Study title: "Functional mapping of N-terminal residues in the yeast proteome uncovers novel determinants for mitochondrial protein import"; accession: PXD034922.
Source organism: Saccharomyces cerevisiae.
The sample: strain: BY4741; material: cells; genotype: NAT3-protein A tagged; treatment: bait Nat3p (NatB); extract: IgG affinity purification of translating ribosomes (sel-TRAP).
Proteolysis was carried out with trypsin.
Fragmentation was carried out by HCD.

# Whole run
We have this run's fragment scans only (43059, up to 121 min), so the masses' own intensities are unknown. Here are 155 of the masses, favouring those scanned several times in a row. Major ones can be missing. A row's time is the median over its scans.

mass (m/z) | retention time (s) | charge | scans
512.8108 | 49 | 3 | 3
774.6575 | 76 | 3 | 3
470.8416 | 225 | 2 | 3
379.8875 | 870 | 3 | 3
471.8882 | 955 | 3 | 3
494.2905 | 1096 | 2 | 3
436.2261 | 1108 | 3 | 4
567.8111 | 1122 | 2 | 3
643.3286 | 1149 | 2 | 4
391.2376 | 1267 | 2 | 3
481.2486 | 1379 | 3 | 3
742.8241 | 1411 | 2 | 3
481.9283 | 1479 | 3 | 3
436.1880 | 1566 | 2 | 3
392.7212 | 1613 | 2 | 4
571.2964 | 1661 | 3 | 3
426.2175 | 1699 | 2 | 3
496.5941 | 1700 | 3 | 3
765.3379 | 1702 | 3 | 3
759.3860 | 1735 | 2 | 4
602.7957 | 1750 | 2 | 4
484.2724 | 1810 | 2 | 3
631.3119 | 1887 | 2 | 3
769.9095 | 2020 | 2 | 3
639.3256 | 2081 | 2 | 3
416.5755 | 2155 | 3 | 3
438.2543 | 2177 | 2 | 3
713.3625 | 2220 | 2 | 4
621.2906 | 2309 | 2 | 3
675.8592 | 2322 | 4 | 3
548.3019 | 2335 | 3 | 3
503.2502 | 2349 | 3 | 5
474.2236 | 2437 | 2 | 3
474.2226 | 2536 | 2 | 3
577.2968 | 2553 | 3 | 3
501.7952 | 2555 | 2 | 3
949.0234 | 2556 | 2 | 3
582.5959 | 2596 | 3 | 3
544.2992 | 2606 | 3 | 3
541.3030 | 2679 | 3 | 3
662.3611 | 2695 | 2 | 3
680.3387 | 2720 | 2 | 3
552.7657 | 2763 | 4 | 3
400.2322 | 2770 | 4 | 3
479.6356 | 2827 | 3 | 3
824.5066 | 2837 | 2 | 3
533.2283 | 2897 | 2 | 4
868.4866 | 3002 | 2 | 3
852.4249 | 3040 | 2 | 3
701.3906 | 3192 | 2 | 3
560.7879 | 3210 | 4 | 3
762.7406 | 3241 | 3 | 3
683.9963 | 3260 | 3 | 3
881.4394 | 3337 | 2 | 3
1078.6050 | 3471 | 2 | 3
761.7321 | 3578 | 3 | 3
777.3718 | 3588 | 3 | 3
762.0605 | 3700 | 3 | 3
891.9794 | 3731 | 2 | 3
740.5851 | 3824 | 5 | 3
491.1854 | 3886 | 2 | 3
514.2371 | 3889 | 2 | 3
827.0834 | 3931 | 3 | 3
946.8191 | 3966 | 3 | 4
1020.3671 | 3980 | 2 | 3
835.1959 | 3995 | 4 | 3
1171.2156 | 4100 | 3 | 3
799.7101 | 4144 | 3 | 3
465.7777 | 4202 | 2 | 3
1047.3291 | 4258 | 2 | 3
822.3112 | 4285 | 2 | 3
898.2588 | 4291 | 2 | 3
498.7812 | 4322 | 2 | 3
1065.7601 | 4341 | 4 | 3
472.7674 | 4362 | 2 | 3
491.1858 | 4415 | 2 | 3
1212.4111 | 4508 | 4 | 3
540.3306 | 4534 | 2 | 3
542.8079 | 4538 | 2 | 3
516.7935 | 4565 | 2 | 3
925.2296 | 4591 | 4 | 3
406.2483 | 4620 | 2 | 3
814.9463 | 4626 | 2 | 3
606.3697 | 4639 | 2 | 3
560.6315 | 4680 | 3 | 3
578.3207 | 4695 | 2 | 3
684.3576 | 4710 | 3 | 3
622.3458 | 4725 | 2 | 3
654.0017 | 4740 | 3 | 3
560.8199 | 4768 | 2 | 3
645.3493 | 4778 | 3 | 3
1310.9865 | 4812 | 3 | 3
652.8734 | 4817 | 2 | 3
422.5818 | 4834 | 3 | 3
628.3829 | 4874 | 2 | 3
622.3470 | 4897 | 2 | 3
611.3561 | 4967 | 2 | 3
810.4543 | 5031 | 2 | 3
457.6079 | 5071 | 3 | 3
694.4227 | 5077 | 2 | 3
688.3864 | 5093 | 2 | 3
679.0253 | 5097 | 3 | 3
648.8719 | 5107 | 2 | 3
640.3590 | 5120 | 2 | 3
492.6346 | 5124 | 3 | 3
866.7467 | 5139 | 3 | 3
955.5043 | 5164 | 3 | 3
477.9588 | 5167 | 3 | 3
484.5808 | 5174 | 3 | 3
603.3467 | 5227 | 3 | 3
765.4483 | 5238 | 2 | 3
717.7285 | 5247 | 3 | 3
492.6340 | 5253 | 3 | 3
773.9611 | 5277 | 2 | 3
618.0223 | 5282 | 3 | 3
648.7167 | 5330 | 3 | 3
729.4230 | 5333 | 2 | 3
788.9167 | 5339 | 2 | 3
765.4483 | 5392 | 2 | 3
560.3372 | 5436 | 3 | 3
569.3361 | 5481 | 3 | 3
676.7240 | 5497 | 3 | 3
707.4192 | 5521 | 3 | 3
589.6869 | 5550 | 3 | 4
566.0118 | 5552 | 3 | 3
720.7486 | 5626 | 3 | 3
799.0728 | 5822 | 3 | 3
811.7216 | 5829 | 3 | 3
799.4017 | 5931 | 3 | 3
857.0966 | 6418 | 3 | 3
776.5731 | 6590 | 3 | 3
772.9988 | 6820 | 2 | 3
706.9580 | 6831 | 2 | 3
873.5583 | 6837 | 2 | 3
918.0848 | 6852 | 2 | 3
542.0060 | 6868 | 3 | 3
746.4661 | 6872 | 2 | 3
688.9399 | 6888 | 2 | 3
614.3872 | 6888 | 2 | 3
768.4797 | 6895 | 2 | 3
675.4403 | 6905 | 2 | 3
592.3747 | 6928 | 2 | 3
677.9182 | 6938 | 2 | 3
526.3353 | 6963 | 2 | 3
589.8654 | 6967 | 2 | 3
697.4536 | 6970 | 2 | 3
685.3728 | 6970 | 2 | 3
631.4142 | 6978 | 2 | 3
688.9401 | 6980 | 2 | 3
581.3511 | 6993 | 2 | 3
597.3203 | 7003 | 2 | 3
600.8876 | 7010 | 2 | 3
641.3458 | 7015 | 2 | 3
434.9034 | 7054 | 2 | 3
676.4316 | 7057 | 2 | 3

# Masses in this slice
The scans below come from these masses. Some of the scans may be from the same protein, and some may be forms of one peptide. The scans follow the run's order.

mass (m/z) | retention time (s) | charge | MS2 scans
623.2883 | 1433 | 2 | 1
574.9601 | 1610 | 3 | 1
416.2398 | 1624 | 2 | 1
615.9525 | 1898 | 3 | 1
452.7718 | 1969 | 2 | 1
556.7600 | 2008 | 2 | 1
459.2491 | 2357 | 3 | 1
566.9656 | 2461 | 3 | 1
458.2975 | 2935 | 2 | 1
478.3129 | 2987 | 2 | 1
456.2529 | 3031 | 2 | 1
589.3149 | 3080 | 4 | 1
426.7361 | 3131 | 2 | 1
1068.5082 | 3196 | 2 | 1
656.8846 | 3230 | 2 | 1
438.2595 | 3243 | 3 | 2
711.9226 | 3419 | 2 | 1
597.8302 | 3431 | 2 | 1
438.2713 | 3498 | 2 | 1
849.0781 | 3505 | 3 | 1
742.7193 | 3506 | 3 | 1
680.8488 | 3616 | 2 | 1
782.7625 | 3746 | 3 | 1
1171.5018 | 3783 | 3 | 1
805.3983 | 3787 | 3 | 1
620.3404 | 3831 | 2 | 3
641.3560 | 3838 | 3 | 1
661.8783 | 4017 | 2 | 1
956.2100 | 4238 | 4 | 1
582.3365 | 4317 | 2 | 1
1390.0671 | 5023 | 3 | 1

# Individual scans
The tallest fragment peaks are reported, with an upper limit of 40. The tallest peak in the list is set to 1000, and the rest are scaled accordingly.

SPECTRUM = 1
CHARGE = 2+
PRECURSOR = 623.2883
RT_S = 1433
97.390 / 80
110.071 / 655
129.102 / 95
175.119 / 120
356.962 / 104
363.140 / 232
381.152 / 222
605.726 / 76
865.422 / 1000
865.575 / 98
Identified fragments: 175.119 -> y1 +R; 865.422 -> y7; 381.152 -> b3 +NEH; 363.140 -> b3-H2O; 110.071 -> immonium H
Rank 1: NEHPYMLADR (confidence 60%)

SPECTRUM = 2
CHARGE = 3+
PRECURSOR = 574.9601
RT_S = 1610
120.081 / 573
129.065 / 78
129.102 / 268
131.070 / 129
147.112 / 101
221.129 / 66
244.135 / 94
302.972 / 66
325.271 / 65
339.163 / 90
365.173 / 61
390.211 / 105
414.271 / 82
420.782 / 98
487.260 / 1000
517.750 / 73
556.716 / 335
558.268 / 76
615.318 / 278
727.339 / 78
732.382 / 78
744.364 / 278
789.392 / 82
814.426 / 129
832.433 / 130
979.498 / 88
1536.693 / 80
Identified fragments: 390.211 -> y3 +SQR; 487.260 -> y4 +P; 244.135 -> y4(2+); 615.318 -> y5 +Q; 744.364 -> y6 +E; 414.271 -> b4; 832.433 -> b8; 979.498 -> b9 +F; 727.339 -> y6-NH3; 814.426 -> b8-H2O; 120.081 -> immonium F
Rank 1: KSVVSTETFEQPSQR (confidence 90%)

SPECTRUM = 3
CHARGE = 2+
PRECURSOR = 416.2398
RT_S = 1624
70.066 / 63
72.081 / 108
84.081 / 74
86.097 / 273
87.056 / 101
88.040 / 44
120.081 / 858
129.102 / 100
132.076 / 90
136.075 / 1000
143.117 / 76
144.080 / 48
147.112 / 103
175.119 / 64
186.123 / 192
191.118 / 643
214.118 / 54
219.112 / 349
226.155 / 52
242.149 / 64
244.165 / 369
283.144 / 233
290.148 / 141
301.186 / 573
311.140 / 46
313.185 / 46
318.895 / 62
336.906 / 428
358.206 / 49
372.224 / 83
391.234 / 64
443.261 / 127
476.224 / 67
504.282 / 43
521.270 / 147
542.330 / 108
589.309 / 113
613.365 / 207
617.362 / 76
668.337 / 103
Identified fragments: 147.112 -> y1 +K; 301.186 -> y3 +PG; 372.224 -> y4 +A; 443.261 -> y5 +A; 542.330 -> y6 +V; 613.365 -> y7 +A; 219.112 -> b2 +AF; 290.148 -> b3 +A; 129.102 -> y1-H2O; 186.123 -> y2-H2O; 191.118 -> a2; 242.149 -> AVA internal; 313.185 -> AVAA internal; 70.066 -> immonium P; 72.081 -> immonium V; 84.081 -> immonium K-NH3; 120.081 -> immonium F
Rank 1: AFAVAAPGK (confidence 99%)

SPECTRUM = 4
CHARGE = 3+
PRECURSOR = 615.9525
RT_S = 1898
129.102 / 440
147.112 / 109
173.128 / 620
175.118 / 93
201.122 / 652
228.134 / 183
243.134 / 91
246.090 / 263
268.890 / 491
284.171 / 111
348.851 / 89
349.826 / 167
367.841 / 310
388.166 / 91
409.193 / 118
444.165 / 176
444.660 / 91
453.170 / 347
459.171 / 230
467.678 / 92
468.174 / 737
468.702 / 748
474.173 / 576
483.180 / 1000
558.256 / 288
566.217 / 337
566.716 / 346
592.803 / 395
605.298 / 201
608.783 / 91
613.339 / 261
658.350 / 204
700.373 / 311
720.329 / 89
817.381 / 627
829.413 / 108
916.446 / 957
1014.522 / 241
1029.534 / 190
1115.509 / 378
Identified fragments: 147.112 -> y1 +K; 284.171 -> y2 +H; 605.298 -> y5 +SAY; 720.329 -> y6 +D; 817.381 -> y7 +P; 409.193 -> y7(2+); 1115.509 -> y10 +PSN; 558.256 -> y10(2+); 608.783 -> y11(2+) +T; 388.166 -> b4; 129.102 -> y1-H2O
Rank 1: AAMNLETPSNPDSAYHK (confidence 99%)
Further peaks fit a co-eluting peptide: SLISESPQNVR, 2+, precursor 615.33. Ions: 175.118 -> y1; 201.122 -> b2; 613.339 -> y5; 700.373 -> y6; 829.413 -> y7; 916.446 -> y8; 1029.534 -> y9

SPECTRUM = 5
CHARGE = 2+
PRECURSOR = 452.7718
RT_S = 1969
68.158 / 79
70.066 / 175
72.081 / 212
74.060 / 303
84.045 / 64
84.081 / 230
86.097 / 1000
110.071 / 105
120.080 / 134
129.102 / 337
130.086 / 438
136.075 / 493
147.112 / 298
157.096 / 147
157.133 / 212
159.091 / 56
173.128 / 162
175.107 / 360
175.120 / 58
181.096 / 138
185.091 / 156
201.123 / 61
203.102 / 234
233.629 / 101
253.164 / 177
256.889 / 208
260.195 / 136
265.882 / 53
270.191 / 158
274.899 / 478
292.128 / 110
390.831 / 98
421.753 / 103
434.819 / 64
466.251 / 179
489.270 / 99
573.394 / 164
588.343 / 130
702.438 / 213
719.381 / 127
Identified fragments: 147.112 -> y1 +K; 260.195 -> y2 +L; 573.394 -> y5 +SLI; 702.438 -> y6 +E; 203.102 -> b2 +TT; 129.102 -> y1-H2O; 130.086 -> y1-NH3; 185.091 -> b2-H2O; 74.060 -> a1; 175.107 -> a2; 173.128 -> SL-CO internal; 201.123 -> SL internal; 84.045 -> immonium E-H2O; 84.081 -> immonium K-NH3; 86.097 -> immonium L/I
Rank 1: TTESLILK (confidence 98%)

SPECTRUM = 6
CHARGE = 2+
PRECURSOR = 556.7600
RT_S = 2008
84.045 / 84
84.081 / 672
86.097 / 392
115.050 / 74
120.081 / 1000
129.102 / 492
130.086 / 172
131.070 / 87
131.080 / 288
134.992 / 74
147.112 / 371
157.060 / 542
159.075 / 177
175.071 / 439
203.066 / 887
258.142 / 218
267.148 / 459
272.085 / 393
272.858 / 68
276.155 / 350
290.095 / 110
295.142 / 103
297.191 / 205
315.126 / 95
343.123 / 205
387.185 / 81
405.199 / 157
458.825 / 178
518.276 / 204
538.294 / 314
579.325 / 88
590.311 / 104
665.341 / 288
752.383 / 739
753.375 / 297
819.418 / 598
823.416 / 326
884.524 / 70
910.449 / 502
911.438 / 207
Identified fragments: 147.112 -> y1 +K; 276.155 -> y2 +E; 405.199 -> y3 +E; 518.276 -> y4 +L; 665.341 -> y5 +F; 752.383 -> y6 +S; 823.416 -> y7 +A; 910.449 -> y8 +S; 203.066 -> b2 +SD; 290.095 -> b3 +S; 129.102 -> y1-H2O; 130.086 -> y1-NH3; 258.142 -> y2-H2O; 387.185 -> y3-H2O; 272.085 -> b3-H2O; 343.123 -> b4-H2O; 175.071 -> a2; 131.080 -> SA-CO internal; 159.075 -> SA internal; 84.045 -> immonium E-H2O; 84.081 -> immonium K-NH3; 86.097 -> immonium L/I; 120.081 -> immonium F
Rank 1: SDSASFLEEK (confidence 99%)

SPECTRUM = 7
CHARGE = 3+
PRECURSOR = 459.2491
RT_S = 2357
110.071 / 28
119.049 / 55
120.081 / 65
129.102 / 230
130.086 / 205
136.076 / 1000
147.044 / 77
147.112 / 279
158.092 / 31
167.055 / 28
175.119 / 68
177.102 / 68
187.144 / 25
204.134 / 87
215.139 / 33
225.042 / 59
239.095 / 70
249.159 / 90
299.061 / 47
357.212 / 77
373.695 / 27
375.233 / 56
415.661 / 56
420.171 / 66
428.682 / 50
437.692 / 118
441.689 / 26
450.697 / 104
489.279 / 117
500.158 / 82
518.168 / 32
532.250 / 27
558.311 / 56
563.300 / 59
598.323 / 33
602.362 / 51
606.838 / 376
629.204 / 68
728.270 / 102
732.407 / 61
Identified fragments: 175.119 -> y1 +R; 375.233 -> y3 +LS; 489.279 -> y4 +N; 602.362 -> y5 +L; 558.311 -> y9(2+); 606.838 -> y10(2+) +P; 532.250 -> b4; 158.092 -> y1-NH3; 598.323 -> y10-NH3(2+); 136.076 -> immonium Y
Rank 1: YPDREILNLSR (confidence 99%)

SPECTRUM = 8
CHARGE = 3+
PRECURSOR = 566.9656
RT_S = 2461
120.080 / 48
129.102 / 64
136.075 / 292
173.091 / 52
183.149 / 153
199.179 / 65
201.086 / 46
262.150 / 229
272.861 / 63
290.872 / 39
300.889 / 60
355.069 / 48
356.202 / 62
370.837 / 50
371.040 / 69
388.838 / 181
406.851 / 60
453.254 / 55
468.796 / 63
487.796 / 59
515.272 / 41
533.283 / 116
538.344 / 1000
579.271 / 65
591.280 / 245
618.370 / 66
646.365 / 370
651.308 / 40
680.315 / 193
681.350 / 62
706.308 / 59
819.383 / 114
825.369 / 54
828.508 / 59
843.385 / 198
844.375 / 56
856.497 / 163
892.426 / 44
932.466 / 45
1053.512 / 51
Identified fragments: 262.150 -> y2 +SR; 579.271 -> y5 +TTD; 680.315 -> y6 +T; 843.385 -> y7 +Y; 1053.512 -> y9 +PI; 533.283 -> b4; 646.365 -> b5 +L; 856.497 -> b7 +PI; 825.369 -> y7-H2O; 515.272 -> b4-H2O; 618.370 -> a5; 828.508 -> a7; 120.080 -> immonium F; 136.075 -> immonium Y
Rank 1: RFQTLPIYTTTDSR (confidence 90%)

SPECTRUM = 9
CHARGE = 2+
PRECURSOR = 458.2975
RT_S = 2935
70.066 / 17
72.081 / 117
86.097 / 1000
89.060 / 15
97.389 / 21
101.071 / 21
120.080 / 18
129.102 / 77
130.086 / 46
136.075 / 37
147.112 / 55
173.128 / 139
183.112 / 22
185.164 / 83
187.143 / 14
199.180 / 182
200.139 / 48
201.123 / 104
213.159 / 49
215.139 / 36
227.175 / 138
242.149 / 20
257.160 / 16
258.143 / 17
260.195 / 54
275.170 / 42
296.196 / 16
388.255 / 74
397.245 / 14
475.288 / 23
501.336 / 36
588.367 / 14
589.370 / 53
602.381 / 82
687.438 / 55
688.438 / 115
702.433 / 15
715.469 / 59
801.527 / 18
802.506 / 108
Identified fragments: 147.112 -> y1 +K; 275.170 -> y2 +Q; 388.255 -> y3 +L; 501.336 -> y4 +I; 602.381 -> y5 +T; 715.469 -> y6 +L; 802.506 -> y7 +S; 201.123 -> b2 +LS; 129.102 -> y1-H2O; 130.086 -> y1-NH3; 257.160 -> y2-H2O; 258.143 -> y2-NH3; 183.112 -> b2-H2O; 296.196 -> b3-H2O; 397.245 -> b4-H2O; 173.128 -> a2; 187.143 -> LT-CO internal; 199.180 -> IL-CO internal; 215.139 -> LT internal; 227.175 -> IL internal; 242.149 -> LQ internal; 86.097 -> immonium L/I; 101.071 -> immonium Q
Rank 1: LSLTILQK (confidence 99%)

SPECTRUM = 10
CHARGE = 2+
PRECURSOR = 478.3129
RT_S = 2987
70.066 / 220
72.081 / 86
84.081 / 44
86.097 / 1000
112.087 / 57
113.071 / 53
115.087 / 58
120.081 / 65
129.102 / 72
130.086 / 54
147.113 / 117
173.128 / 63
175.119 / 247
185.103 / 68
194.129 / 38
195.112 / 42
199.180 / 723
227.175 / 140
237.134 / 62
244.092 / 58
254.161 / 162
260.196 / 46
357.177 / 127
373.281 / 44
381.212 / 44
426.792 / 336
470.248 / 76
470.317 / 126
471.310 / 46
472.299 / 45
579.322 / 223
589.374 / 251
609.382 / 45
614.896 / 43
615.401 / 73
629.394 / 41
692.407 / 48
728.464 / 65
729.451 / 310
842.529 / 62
Identified fragments: 147.113 -> y1 +K; 260.196 -> y2 +L; 373.281 -> y3 +L; 615.401 -> y5 +EI; 729.451 -> y6 +N; 842.529 -> y7 +I; 227.175 -> b2 +LI; 129.102 -> y1-H2O; 130.086 -> y1-NH3; 199.180 -> a2; 244.092 -> NE internal; 357.177 -> INE internal; 84.081 -> immonium K-NH3; 86.097 -> immonium L/I
Rank 1: LINEILLK (confidence 98%)

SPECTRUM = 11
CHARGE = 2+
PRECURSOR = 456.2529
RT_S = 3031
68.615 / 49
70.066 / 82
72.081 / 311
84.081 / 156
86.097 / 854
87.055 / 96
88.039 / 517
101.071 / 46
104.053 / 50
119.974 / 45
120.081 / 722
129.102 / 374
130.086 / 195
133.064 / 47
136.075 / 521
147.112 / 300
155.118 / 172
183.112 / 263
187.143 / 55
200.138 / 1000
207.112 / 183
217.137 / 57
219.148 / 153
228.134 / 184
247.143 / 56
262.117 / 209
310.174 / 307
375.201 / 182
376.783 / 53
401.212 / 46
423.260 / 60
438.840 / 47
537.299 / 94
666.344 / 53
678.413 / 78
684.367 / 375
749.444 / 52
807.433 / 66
Identified fragments: 147.112 -> y1 +K; 310.174 -> y2 +Y; 423.260 -> y3 +L; 537.299 -> y4 +N; 684.367 -> y5 +F; 228.134 -> b2 +NL; 375.201 -> b3 +F; 129.102 -> y1-H2O; 130.086 -> y1-NH3; 87.055 -> a1; 200.138 -> a2; 262.117 -> FN internal; 84.081 -> immonium K-NH3; 86.097 -> immonium L/I; 120.081 -> immonium F; 136.075 -> immonium Y
Rank 1: NLFNLYK (confidence 99%)

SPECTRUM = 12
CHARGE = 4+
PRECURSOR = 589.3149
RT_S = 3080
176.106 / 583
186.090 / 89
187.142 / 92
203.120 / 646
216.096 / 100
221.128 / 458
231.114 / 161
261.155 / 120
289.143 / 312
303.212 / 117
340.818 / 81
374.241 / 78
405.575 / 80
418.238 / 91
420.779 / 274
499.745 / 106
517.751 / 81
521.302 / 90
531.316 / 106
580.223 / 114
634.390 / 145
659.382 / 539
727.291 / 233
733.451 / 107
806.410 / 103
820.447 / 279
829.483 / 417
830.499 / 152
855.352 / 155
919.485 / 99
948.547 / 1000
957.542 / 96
Identified fragments: 303.212 -> y2 +RK; 418.238 -> y3 +D; 531.316 -> y4 +I; 659.382 -> y5 +Q; 829.483 -> y7 +GL; 957.542 -> y8 +Q; 820.447 -> y14(2+); 231.114 -> b2-H2O; 221.128 -> a2
Rank 1: FTDLTHPELIETQGLQIDRK (confidence 90%)

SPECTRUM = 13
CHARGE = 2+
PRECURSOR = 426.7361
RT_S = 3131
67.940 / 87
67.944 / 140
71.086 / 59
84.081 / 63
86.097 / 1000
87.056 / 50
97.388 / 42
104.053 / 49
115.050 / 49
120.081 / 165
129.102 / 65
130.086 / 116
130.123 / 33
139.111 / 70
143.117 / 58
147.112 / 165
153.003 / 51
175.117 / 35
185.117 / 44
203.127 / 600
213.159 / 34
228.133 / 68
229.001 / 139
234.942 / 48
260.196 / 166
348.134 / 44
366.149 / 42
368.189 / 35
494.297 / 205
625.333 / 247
Identified fragments: 147.112 -> y1 +K; 260.196 -> y2 +I; 494.297 -> y4 +SF; 625.333 -> y5 +M; 115.050 -> b2 +GG; 228.133 -> b3 +L; 129.102 -> y1-H2O; 130.086 -> y1-NH3; 87.056 -> a2; 348.134 -> MSF-H2O internal; 366.149 -> MSF internal; 84.081 -> immonium K-NH3; 86.097 -> immonium L/I; 104.053 -> immonium M; 120.081 -> immonium F
Rank 1: GGLMSFIK (confidence 98%)

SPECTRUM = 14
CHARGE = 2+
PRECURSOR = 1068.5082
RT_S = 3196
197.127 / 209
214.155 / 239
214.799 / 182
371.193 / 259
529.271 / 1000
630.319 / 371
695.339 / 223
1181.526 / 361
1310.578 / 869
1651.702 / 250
Identified fragments: 529.271 -> y4; 630.319 -> y5 +T; 1181.526 -> y9; 1310.578 -> y10 +E; 371.193 -> b3 +QLE; 695.339 -> b6-NH3; 214.155 -> a2
Rank 1: QLEINNIEYQEMTPEQR via the M+1 peak (confidence 90%)

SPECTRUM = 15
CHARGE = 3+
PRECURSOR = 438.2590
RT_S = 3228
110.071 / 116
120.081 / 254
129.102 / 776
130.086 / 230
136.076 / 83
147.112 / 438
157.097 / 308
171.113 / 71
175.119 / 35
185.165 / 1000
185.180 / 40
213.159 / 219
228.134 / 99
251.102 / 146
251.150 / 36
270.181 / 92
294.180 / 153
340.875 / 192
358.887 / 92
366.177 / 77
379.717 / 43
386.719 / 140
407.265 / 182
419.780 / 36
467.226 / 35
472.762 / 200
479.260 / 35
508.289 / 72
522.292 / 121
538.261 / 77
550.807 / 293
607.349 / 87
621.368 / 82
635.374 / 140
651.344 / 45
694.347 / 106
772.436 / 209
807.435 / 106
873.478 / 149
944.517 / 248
Identified fragments: 147.112 -> y1 +K; 294.180 -> y2 +F; 407.265 -> y3 +L; 522.292 -> y4 +D; 635.374 -> y5 +L; 772.436 -> y6 +H; 386.719 -> y6(2+); 873.478 -> y7 +T; 944.517 -> y8 +A; 472.762 -> y8(2+); 550.807 -> y10(2+) +GV; 607.349 -> y11(2+) +L; 213.159 -> b2 +VL; 270.181 -> b3 +G; 129.102 -> y1-H2O; 130.086 -> y1-NH3; 185.165 -> a2; 157.097 -> GV internal; 171.113 -> LG internal; 228.134 -> GVA internal; 251.150 -> HL internal; 366.177 -> HLD internal; 467.226 -> THLD internal; 479.260 -> HLDL internal; 110.071 -> immonium H; 120.081 -> immonium F
Rank 1: VLGVATHLDLFK (confidence 99%)

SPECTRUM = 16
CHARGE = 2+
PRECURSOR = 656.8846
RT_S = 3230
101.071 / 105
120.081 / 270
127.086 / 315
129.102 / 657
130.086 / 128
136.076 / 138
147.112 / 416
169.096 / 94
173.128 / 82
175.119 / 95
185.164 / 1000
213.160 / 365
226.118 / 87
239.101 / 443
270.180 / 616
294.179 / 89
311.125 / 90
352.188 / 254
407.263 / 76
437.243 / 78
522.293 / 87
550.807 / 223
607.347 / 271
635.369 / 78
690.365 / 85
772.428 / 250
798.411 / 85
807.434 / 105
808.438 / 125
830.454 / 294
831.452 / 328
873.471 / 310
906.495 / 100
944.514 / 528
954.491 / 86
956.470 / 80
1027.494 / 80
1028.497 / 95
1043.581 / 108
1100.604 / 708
The same neutral mass as scan 15, at another charge and at about the same time. Recurring here: that scan's y3, y4, y5, y6, y7, y8, y10(2+) and y11(2+).
Identified fragments: 147.112 -> y1 +K; 294.179 -> y2 +F; 407.263 -> y3 +L; 522.293 -> y4 +D; 635.369 -> y5 +L; 772.428 -> y6 +H; 873.471 -> y7 +T; 437.243 -> y7(2+); 944.514 -> y8 +A; 1043.581 -> y9 +V; 1100.604 -> y10 +G; 550.807 -> y10(2+); 607.347 -> y11(2+) +L; 213.160 -> b2 +VL; 270.180 -> b3 +G; 906.495 -> b9; 129.102 -> y1-H2O; 130.086 -> y1-NH3; 185.164 -> a2; 120.081 -> immonium F
Rank 1: VLGVATHLDLFK (confidence 99%)

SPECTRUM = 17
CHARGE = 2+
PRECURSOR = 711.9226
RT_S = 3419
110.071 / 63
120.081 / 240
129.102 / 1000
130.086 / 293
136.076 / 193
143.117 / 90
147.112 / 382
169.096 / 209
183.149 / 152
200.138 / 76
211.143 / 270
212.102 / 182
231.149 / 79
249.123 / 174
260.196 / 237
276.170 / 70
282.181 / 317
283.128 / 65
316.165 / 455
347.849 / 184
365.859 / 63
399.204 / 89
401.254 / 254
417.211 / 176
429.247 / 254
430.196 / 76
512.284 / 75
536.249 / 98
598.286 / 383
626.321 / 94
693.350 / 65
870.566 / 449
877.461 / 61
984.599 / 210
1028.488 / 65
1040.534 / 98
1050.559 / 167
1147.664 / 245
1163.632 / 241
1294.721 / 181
Identified fragments: 147.112 -> y1 +K; 260.196 -> y2 +L; 870.566 -> y8; 984.599 -> y9 +N; 1147.664 -> y10 +Y; 1294.721 -> y11 +F; 276.170 -> b2 +KF; 1050.559 -> b9; 1163.632 -> b10 +L; 129.102 -> y1-H2O; 130.086 -> y1-NH3; 536.249 -> b4-NH3; 417.211 -> b7-NH3(2+); 120.081 -> immonium F; 136.076 -> immonium Y
Rank 1: KFYNPVTSLLLK (confidence 99%)

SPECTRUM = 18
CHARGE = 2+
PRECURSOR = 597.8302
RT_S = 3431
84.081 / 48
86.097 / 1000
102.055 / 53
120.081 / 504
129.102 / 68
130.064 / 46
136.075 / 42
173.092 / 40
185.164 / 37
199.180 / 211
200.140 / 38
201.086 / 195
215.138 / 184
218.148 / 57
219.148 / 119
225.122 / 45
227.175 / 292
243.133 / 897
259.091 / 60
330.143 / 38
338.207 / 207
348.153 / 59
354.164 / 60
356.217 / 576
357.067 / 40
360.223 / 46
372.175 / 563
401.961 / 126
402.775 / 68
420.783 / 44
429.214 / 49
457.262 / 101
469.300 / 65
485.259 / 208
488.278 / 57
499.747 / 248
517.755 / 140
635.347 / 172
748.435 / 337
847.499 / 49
Identified fragments: 218.148 -> y2 +AK; 360.223 -> y4 +AA; 488.278 -> y5 +Q; 635.347 -> y6 +F; 748.435 -> y7 +L; 847.499 -> y8 +V; 201.086 -> b2 +EA; 348.153 -> b3 +F; 129.102 -> y1-H2O; 200.140 -> y2-H2O; 330.143 -> b3-H2O; 429.214 -> b4-H2O; 102.055 -> a1; 173.092 -> a2; 84.081 -> immonium K-NH3; 86.097 -> immonium L/I; 120.081 -> immonium F
Rank 1: EAFVLFQAAAK (confidence 99%)

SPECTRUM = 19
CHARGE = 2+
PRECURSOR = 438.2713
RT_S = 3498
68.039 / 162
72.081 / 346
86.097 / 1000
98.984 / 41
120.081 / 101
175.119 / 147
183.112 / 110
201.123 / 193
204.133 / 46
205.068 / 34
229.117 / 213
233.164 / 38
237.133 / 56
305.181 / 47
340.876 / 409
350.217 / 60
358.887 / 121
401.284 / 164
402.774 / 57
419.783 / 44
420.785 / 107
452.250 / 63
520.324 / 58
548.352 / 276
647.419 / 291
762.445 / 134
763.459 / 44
Identified fragments: 175.119 -> y1 +R; 401.284 -> y3 +II; 548.352 -> y4 +F; 647.419 -> y5 +V; 762.445 -> y6 +D; 229.117 -> b2 +LD; 201.123 -> a2; 72.081 -> immonium V; 86.097 -> immonium L/I; 120.081 -> immonium F
Rank 1: LDVFIIR (confidence 99%)

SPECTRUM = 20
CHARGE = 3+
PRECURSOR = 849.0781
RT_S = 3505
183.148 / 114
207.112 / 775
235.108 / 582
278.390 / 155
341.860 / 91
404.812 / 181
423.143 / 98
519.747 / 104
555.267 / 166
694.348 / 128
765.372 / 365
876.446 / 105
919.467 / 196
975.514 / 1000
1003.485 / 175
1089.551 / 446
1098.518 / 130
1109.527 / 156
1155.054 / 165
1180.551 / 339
Identified fragments: 765.372 -> y6; 975.514 -> y8 +PL; 1089.551 -> y9 +N; 694.348 -> b6; 519.747 -> b9(2+) +ETN; 1109.527 -> b10 +A; 555.267 -> b10(2+); 1180.551 -> b11 +A
Rank 1: TIQHDVETNAAFQNPLFNDELK via the M+1 peak (confidence 90%)

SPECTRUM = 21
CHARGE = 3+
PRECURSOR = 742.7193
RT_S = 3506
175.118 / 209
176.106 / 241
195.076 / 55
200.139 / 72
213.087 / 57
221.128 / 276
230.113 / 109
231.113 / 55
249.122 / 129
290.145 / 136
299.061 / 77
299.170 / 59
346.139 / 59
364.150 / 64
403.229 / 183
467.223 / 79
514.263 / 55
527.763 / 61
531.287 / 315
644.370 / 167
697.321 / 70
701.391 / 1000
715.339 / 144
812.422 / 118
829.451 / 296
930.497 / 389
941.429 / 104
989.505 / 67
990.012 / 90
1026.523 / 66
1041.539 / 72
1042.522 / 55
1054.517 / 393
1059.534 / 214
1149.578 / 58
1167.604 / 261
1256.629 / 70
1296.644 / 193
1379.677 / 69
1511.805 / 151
Compared with scan 12, the neutral mass is about 128.09 Da lighter. Shifted by that mass: that scan's y2 to 175.118 (y1 here), y3 to 290.145 (y2 here), y4 to 403.229 (y3 here), y5 to 531.287 (y4 here), y7 to 701.391 (y6 here).
Identified fragments: 175.118 -> y1 +R; 290.145 -> y2 +D; 403.229 -> y3 +I; 531.287 -> y4 +Q; 644.370 -> y5 +L; 701.391 -> y6 +G; 829.451 -> y7 +Q; 930.497 -> y8 +T; 1059.534 -> y9 +E; 1511.805 -> y13; 989.505 -> y17(2+); 249.122 -> b2 +FT; 364.150 -> b3 +D; 715.339 -> b6 +LTH; 941.429 -> b8 +PE; 1054.517 -> b9 +L; 527.763 -> b9(2+); 1167.604 -> b10 +I; 1296.644 -> b11 +E; 1026.523 -> b18(2+); 514.263 -> y4-NH3; 812.422 -> y7-NH3; 1042.522 -> y9-NH3; 231.113 -> b2-H2O; 346.139 -> b3-H2O; 697.321 -> b6-H2O; 1379.677 -> b12-H2O; 221.128 -> a2; 230.113 -> TQ internal; 299.170 -> QGL internal; 467.223 -> DLTH internal; 990.012 -> y17(2+) 13C
Rank 1: FTDLTHPELIETQGLQIDR (confidence 99%)

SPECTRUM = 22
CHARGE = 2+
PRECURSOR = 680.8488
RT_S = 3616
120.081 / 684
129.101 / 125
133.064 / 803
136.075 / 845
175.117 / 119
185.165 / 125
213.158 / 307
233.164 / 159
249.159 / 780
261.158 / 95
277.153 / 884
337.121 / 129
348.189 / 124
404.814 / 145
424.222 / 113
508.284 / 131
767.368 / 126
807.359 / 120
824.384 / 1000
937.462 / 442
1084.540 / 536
Identified fragments: 175.117 -> y1 +R; 508.284 -> y4 +GYI; 767.368 -> y7 +GSD; 824.384 -> y8 +G; 937.462 -> y9 +L; 1084.540 -> y10 +F; 277.153 -> b2 +YL; 424.222 -> b3 +F; 807.359 -> y8-NH3; 249.159 -> a2; 233.164 -> LF-CO internal; 261.158 -> LF internal; 120.081 -> immonium F; 136.075 -> immonium Y
Rank 1: YLFLGGSDGYIR (confidence 99%)

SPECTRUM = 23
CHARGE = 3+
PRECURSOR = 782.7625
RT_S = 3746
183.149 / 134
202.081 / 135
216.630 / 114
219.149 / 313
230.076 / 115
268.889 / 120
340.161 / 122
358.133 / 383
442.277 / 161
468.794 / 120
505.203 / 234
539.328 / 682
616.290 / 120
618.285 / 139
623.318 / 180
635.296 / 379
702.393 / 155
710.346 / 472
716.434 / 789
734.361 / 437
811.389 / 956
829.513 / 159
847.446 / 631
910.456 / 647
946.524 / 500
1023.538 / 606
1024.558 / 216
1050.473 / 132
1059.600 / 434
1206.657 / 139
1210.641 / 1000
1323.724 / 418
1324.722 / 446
Identified fragments: 623.318 -> y5; 710.346 -> y6 +S; 811.389 -> y7 +T; 910.456 -> y8 +V; 1023.538 -> y9 +I; 1210.641 -> b11; 1323.724 -> b12 +I; 1324.722 -> b12 13C
Rank 1: LTLRPQLSDADIIVTSYDVAR (confidence 90%)

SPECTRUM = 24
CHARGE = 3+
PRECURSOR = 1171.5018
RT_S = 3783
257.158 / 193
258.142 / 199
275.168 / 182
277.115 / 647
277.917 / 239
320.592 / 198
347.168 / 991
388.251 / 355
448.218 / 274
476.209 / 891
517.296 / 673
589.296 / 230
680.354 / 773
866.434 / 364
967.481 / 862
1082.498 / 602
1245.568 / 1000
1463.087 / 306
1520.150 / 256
Identified fragments: 275.168 -> y2 +QK; 388.251 -> y3 +L; 517.296 -> y4 +E; 680.354 -> y5 +Y; 866.434 -> y6 +W; 967.481 -> y7 +T; 1082.498 -> y8 +D; 1245.568 -> y9 +Y; 347.168 -> b3 +AQF; 476.209 -> b4 +E; 589.296 -> b5 +I; 257.158 -> y2-H2O; 258.142 -> y2-NH3; 448.218 -> a4; 277.115 -> FE internal
Rank 1: AQFEIEEGENFKEDDENNEYDTWYELQK (confidence 90%)

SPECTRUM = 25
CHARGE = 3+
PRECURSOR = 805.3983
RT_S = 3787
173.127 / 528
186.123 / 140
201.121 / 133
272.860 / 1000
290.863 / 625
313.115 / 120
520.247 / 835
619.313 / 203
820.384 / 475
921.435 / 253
Identified fragments: 520.247 -> y5; 619.313 -> y6 +V; 820.384 -> y8 +SN; 921.435 -> y9 +T; 201.121 -> b2 +SI; 173.127 -> a2
Rank 1: SISTLNLFSTVDSQTSNVGSNSR (confidence 60%)

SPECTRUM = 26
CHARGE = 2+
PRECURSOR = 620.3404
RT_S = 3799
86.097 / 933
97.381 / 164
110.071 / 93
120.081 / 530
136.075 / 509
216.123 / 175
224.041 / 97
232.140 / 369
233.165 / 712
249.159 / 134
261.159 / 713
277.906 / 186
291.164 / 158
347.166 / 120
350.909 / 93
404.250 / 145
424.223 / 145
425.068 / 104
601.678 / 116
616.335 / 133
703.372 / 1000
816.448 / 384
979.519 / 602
Identified fragments: 232.140 -> y2 +GR; 347.166 -> y3 +N[Deamidated]; 616.335 -> y6 +GVI; 703.372 -> y7 +S; 816.448 -> y8 +L; 979.519 -> y9 +Y; 261.159 -> b2 +LF; 424.223 -> b3 +Y; 233.165 -> a2; 86.097 -> immonium L/I; 120.081 -> immonium F; 136.075 -> immonium Y
Rank 1: LFYLSGVIN[Deamidated]GR (confidence 99%)

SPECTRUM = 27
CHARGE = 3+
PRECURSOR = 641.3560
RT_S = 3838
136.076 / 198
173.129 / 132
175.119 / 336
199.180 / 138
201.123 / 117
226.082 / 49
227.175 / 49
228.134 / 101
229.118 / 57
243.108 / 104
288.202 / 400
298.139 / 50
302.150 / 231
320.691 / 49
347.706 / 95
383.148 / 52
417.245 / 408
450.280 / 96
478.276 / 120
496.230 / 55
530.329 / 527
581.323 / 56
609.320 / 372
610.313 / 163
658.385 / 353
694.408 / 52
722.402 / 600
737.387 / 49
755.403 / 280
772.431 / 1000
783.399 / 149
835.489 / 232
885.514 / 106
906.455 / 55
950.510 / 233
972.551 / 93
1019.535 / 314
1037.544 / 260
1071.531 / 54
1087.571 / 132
Identified fragments: 175.119 -> y1 +R; 288.202 -> y2 +I; 417.245 -> y3 +E; 530.329 -> y4 +L; 658.385 -> y5 +Q; 772.431 -> y6 +N; 885.514 -> y7 +L; 972.551 -> y8 +S; 1087.571 -> y9 +D; 227.175 -> b2 +II; 478.276 -> b4 +NH; 609.320 -> b5 +M; 722.402 -> b6 +L; 835.489 -> b7 +I; 950.510 -> b8 +D; 1037.544 -> b9 +S; 320.691 -> y5-H2O(2+); 755.403 -> y6-NH3; 1019.535 -> b9-H2O; 199.180 -> a2; 450.280 -> a4; 581.323 -> a5; 694.408 -> a6; 173.129 -> SL-CO internal; 201.123 -> SL internal; 228.134 -> IN internal; 229.118 -> ID internal; 243.108 -> NQ internal; 383.148 -> NHM internal; 496.230 -> INHM internal
Rank 1: IINHMLIDSLNQLEIR (confidence 99%)

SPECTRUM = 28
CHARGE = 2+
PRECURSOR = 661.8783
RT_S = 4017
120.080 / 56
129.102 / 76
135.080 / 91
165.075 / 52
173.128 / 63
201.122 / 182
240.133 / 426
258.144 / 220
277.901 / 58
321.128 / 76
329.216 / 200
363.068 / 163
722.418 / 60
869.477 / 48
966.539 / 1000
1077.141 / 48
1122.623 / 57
Identified fragments: 722.418 -> y6; 869.477 -> y7 +F; 966.539 -> y8 +P; 1122.623 -> y10 +GV; 201.122 -> b2 +VT; 258.144 -> b3 +G; 240.133 -> b3-H2O; 173.128 -> a2; 120.080 -> immonium F
Rank 1: VTGVPFSYLLAR (confidence 90%)

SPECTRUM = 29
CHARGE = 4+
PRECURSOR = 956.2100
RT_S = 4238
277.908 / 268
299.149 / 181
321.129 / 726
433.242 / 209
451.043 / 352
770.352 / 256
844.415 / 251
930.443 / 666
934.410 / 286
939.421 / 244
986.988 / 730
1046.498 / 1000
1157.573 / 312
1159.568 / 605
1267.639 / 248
Identified fragments: 1157.573 -> y10; 844.415 -> y15(2+); 930.443 -> y17(2+) +TA; 986.988 -> y18(2+) +L; 770.352 -> b7; 1046.498 -> b9 +YL; 1159.568 -> b10 +L
Rank 1: SVDLSHMYLLNGSSDTQLTATNESVADLSHQMISR via the M+1 peak (confidence 55%)

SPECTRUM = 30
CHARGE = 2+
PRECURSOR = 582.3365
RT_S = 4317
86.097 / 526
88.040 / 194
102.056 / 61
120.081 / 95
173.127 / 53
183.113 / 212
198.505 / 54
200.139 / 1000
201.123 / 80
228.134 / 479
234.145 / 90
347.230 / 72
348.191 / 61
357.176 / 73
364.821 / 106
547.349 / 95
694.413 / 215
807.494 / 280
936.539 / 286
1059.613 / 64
Identified fragments: 234.145 -> y2 +SK; 347.230 -> y3 +L; 547.349 -> y5 +SL; 694.413 -> y6 +F; 807.494 -> y7 +L; 936.539 -> y8 +E; 228.134 -> b2 +NL; 357.176 -> b3 +E; 200.139 -> a2; 173.127 -> SL-CO internal; 183.113 -> SL-H2O internal; 201.123 -> SL internal; 348.191 -> LFS internal; 86.097 -> immonium L/I; 102.056 -> immonium E; 120.081 -> immonium F
Rank 1: NLELFSLLSK (confidence 99%)

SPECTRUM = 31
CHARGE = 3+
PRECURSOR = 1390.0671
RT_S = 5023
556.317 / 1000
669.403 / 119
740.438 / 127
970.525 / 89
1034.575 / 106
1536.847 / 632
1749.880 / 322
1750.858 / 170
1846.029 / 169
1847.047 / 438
Identified fragments: 556.317 -> y5; 669.403 -> y6 +I; 740.438 -> y7 +A; 970.525 -> y9 +TE; 1536.847 -> y14; 1846.029 -> y17 +PVL; 1034.575 -> b10; 1749.880 -> b16
Rank 1: LVQGLHSADILTDQEEPFVETPVLPQDLLTEAIPGNIR (confidence 60%)

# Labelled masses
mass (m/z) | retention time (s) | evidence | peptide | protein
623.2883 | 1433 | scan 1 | NEHPYMLADR (uncertain) | BMS1, if the peptide is right
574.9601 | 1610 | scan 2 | KSVVSTETFEQPSQR | RPL27A (or a close relative)
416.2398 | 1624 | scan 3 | AFAVAAPGK | BMS1
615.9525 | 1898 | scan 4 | AAMNLETPSNPDSAYHK | BMS1
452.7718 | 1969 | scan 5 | TTESLILK | RGR1
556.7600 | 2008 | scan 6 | SDSASFLEEK | HEK2
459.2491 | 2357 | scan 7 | YPDREILNLSR | BMS1
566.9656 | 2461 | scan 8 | RFQTLPIYTTTDSR | BMS1
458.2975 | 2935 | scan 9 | LSLTILQK | SPT8
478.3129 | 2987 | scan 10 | LINEILLK | RGR1
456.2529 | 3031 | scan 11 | NLFNLYK | NAM9 (or a close relative)
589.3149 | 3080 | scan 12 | FTDLTHPELIETQGLQIDRK | BMS1
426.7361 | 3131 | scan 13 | GGLMSFIK | POL3
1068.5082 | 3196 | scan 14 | QLEINNIEYQEMTPEQR via the M+1 peak | BMS1
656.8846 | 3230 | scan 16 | VLGVATHLDLFK | BMS1
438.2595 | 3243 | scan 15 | VLGVATHLDLFK | BMS1
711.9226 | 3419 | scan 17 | KFYNPVTSLLLK | BMS1
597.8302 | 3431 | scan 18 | EAFVLFQAAAK | SKT5
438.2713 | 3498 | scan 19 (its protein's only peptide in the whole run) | LDVFIIR | GCR2 (rests on one peptide)
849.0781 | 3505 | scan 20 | TIQHDVETNAAFQNPLFNDELK via the M+1 peak | NOT5
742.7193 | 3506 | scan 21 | FTDLTHPELIETQGLQIDR | BMS1
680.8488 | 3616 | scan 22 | YLFLGGSDGYIR | SPT8
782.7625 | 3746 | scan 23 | LTLRPQLSDADIIVTSYDVAR | MOT1
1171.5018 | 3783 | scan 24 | AQFEIEEGENFKEDDENNEYDTWYELQK | BMS1
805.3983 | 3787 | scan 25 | SISTLNLFSTVDSQTSNVGSNSR (uncertain) | SKT5, if the peptide is right
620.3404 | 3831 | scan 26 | LFYLSGVIN[Deamidated]GR | BMS1
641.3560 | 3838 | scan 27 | IINHMLIDSLNQLEIR | RGR1
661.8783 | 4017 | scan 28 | VTGVPFSYLLAR | POL3
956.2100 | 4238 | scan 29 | SVDLSHMYLLNGSSDTQLTATNESVADLSHQMISR via the M+1 peak (uncertain) | SKT5, if the peptide is right
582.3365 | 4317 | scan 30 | NLELFSLLSK | SEC5
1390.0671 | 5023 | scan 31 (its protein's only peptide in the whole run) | LVQGLHSADILTDQEEPFVETPVLPQDLLTEAIPGNIR (uncertain) | RAD3, if the peptide is right (rests on one peptide)

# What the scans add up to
- Scans 3, 4, 7, 8, 12, 14, 15, 16, 17, 21, 24 and 26: 11 peptides of Ribosome biogenesis protein BMS1 (BMS1, Q08965). These scans cover residues 30-38, 167-178, 204-225, 249-268, 728-755, 761-777, 853-866, 1013-1024 and 1040-1056 of its 1183 residues. Scan 1 may belong here too.
- Scans 5, 10 and 27: 3 peptides of Mediator of RNA polymerase II transcription subunit 14 (RGR1, P19263). These scans cover residues 351-358, 434-441 and 699-714 of its 1082 residues.
- Scans 9 and 22: 2 peptides of SAGA complex subunit SPT8 (SPT8, P38915). These scans cover residues 189-200 and 212-219 of its 602 residues.
- Scans 13 and 28: 2 peptides of DNA polymerase delta catalytic subunit (POL3, P15436). These scans cover residues 543-554 and 997-1004 of its 1097 residues.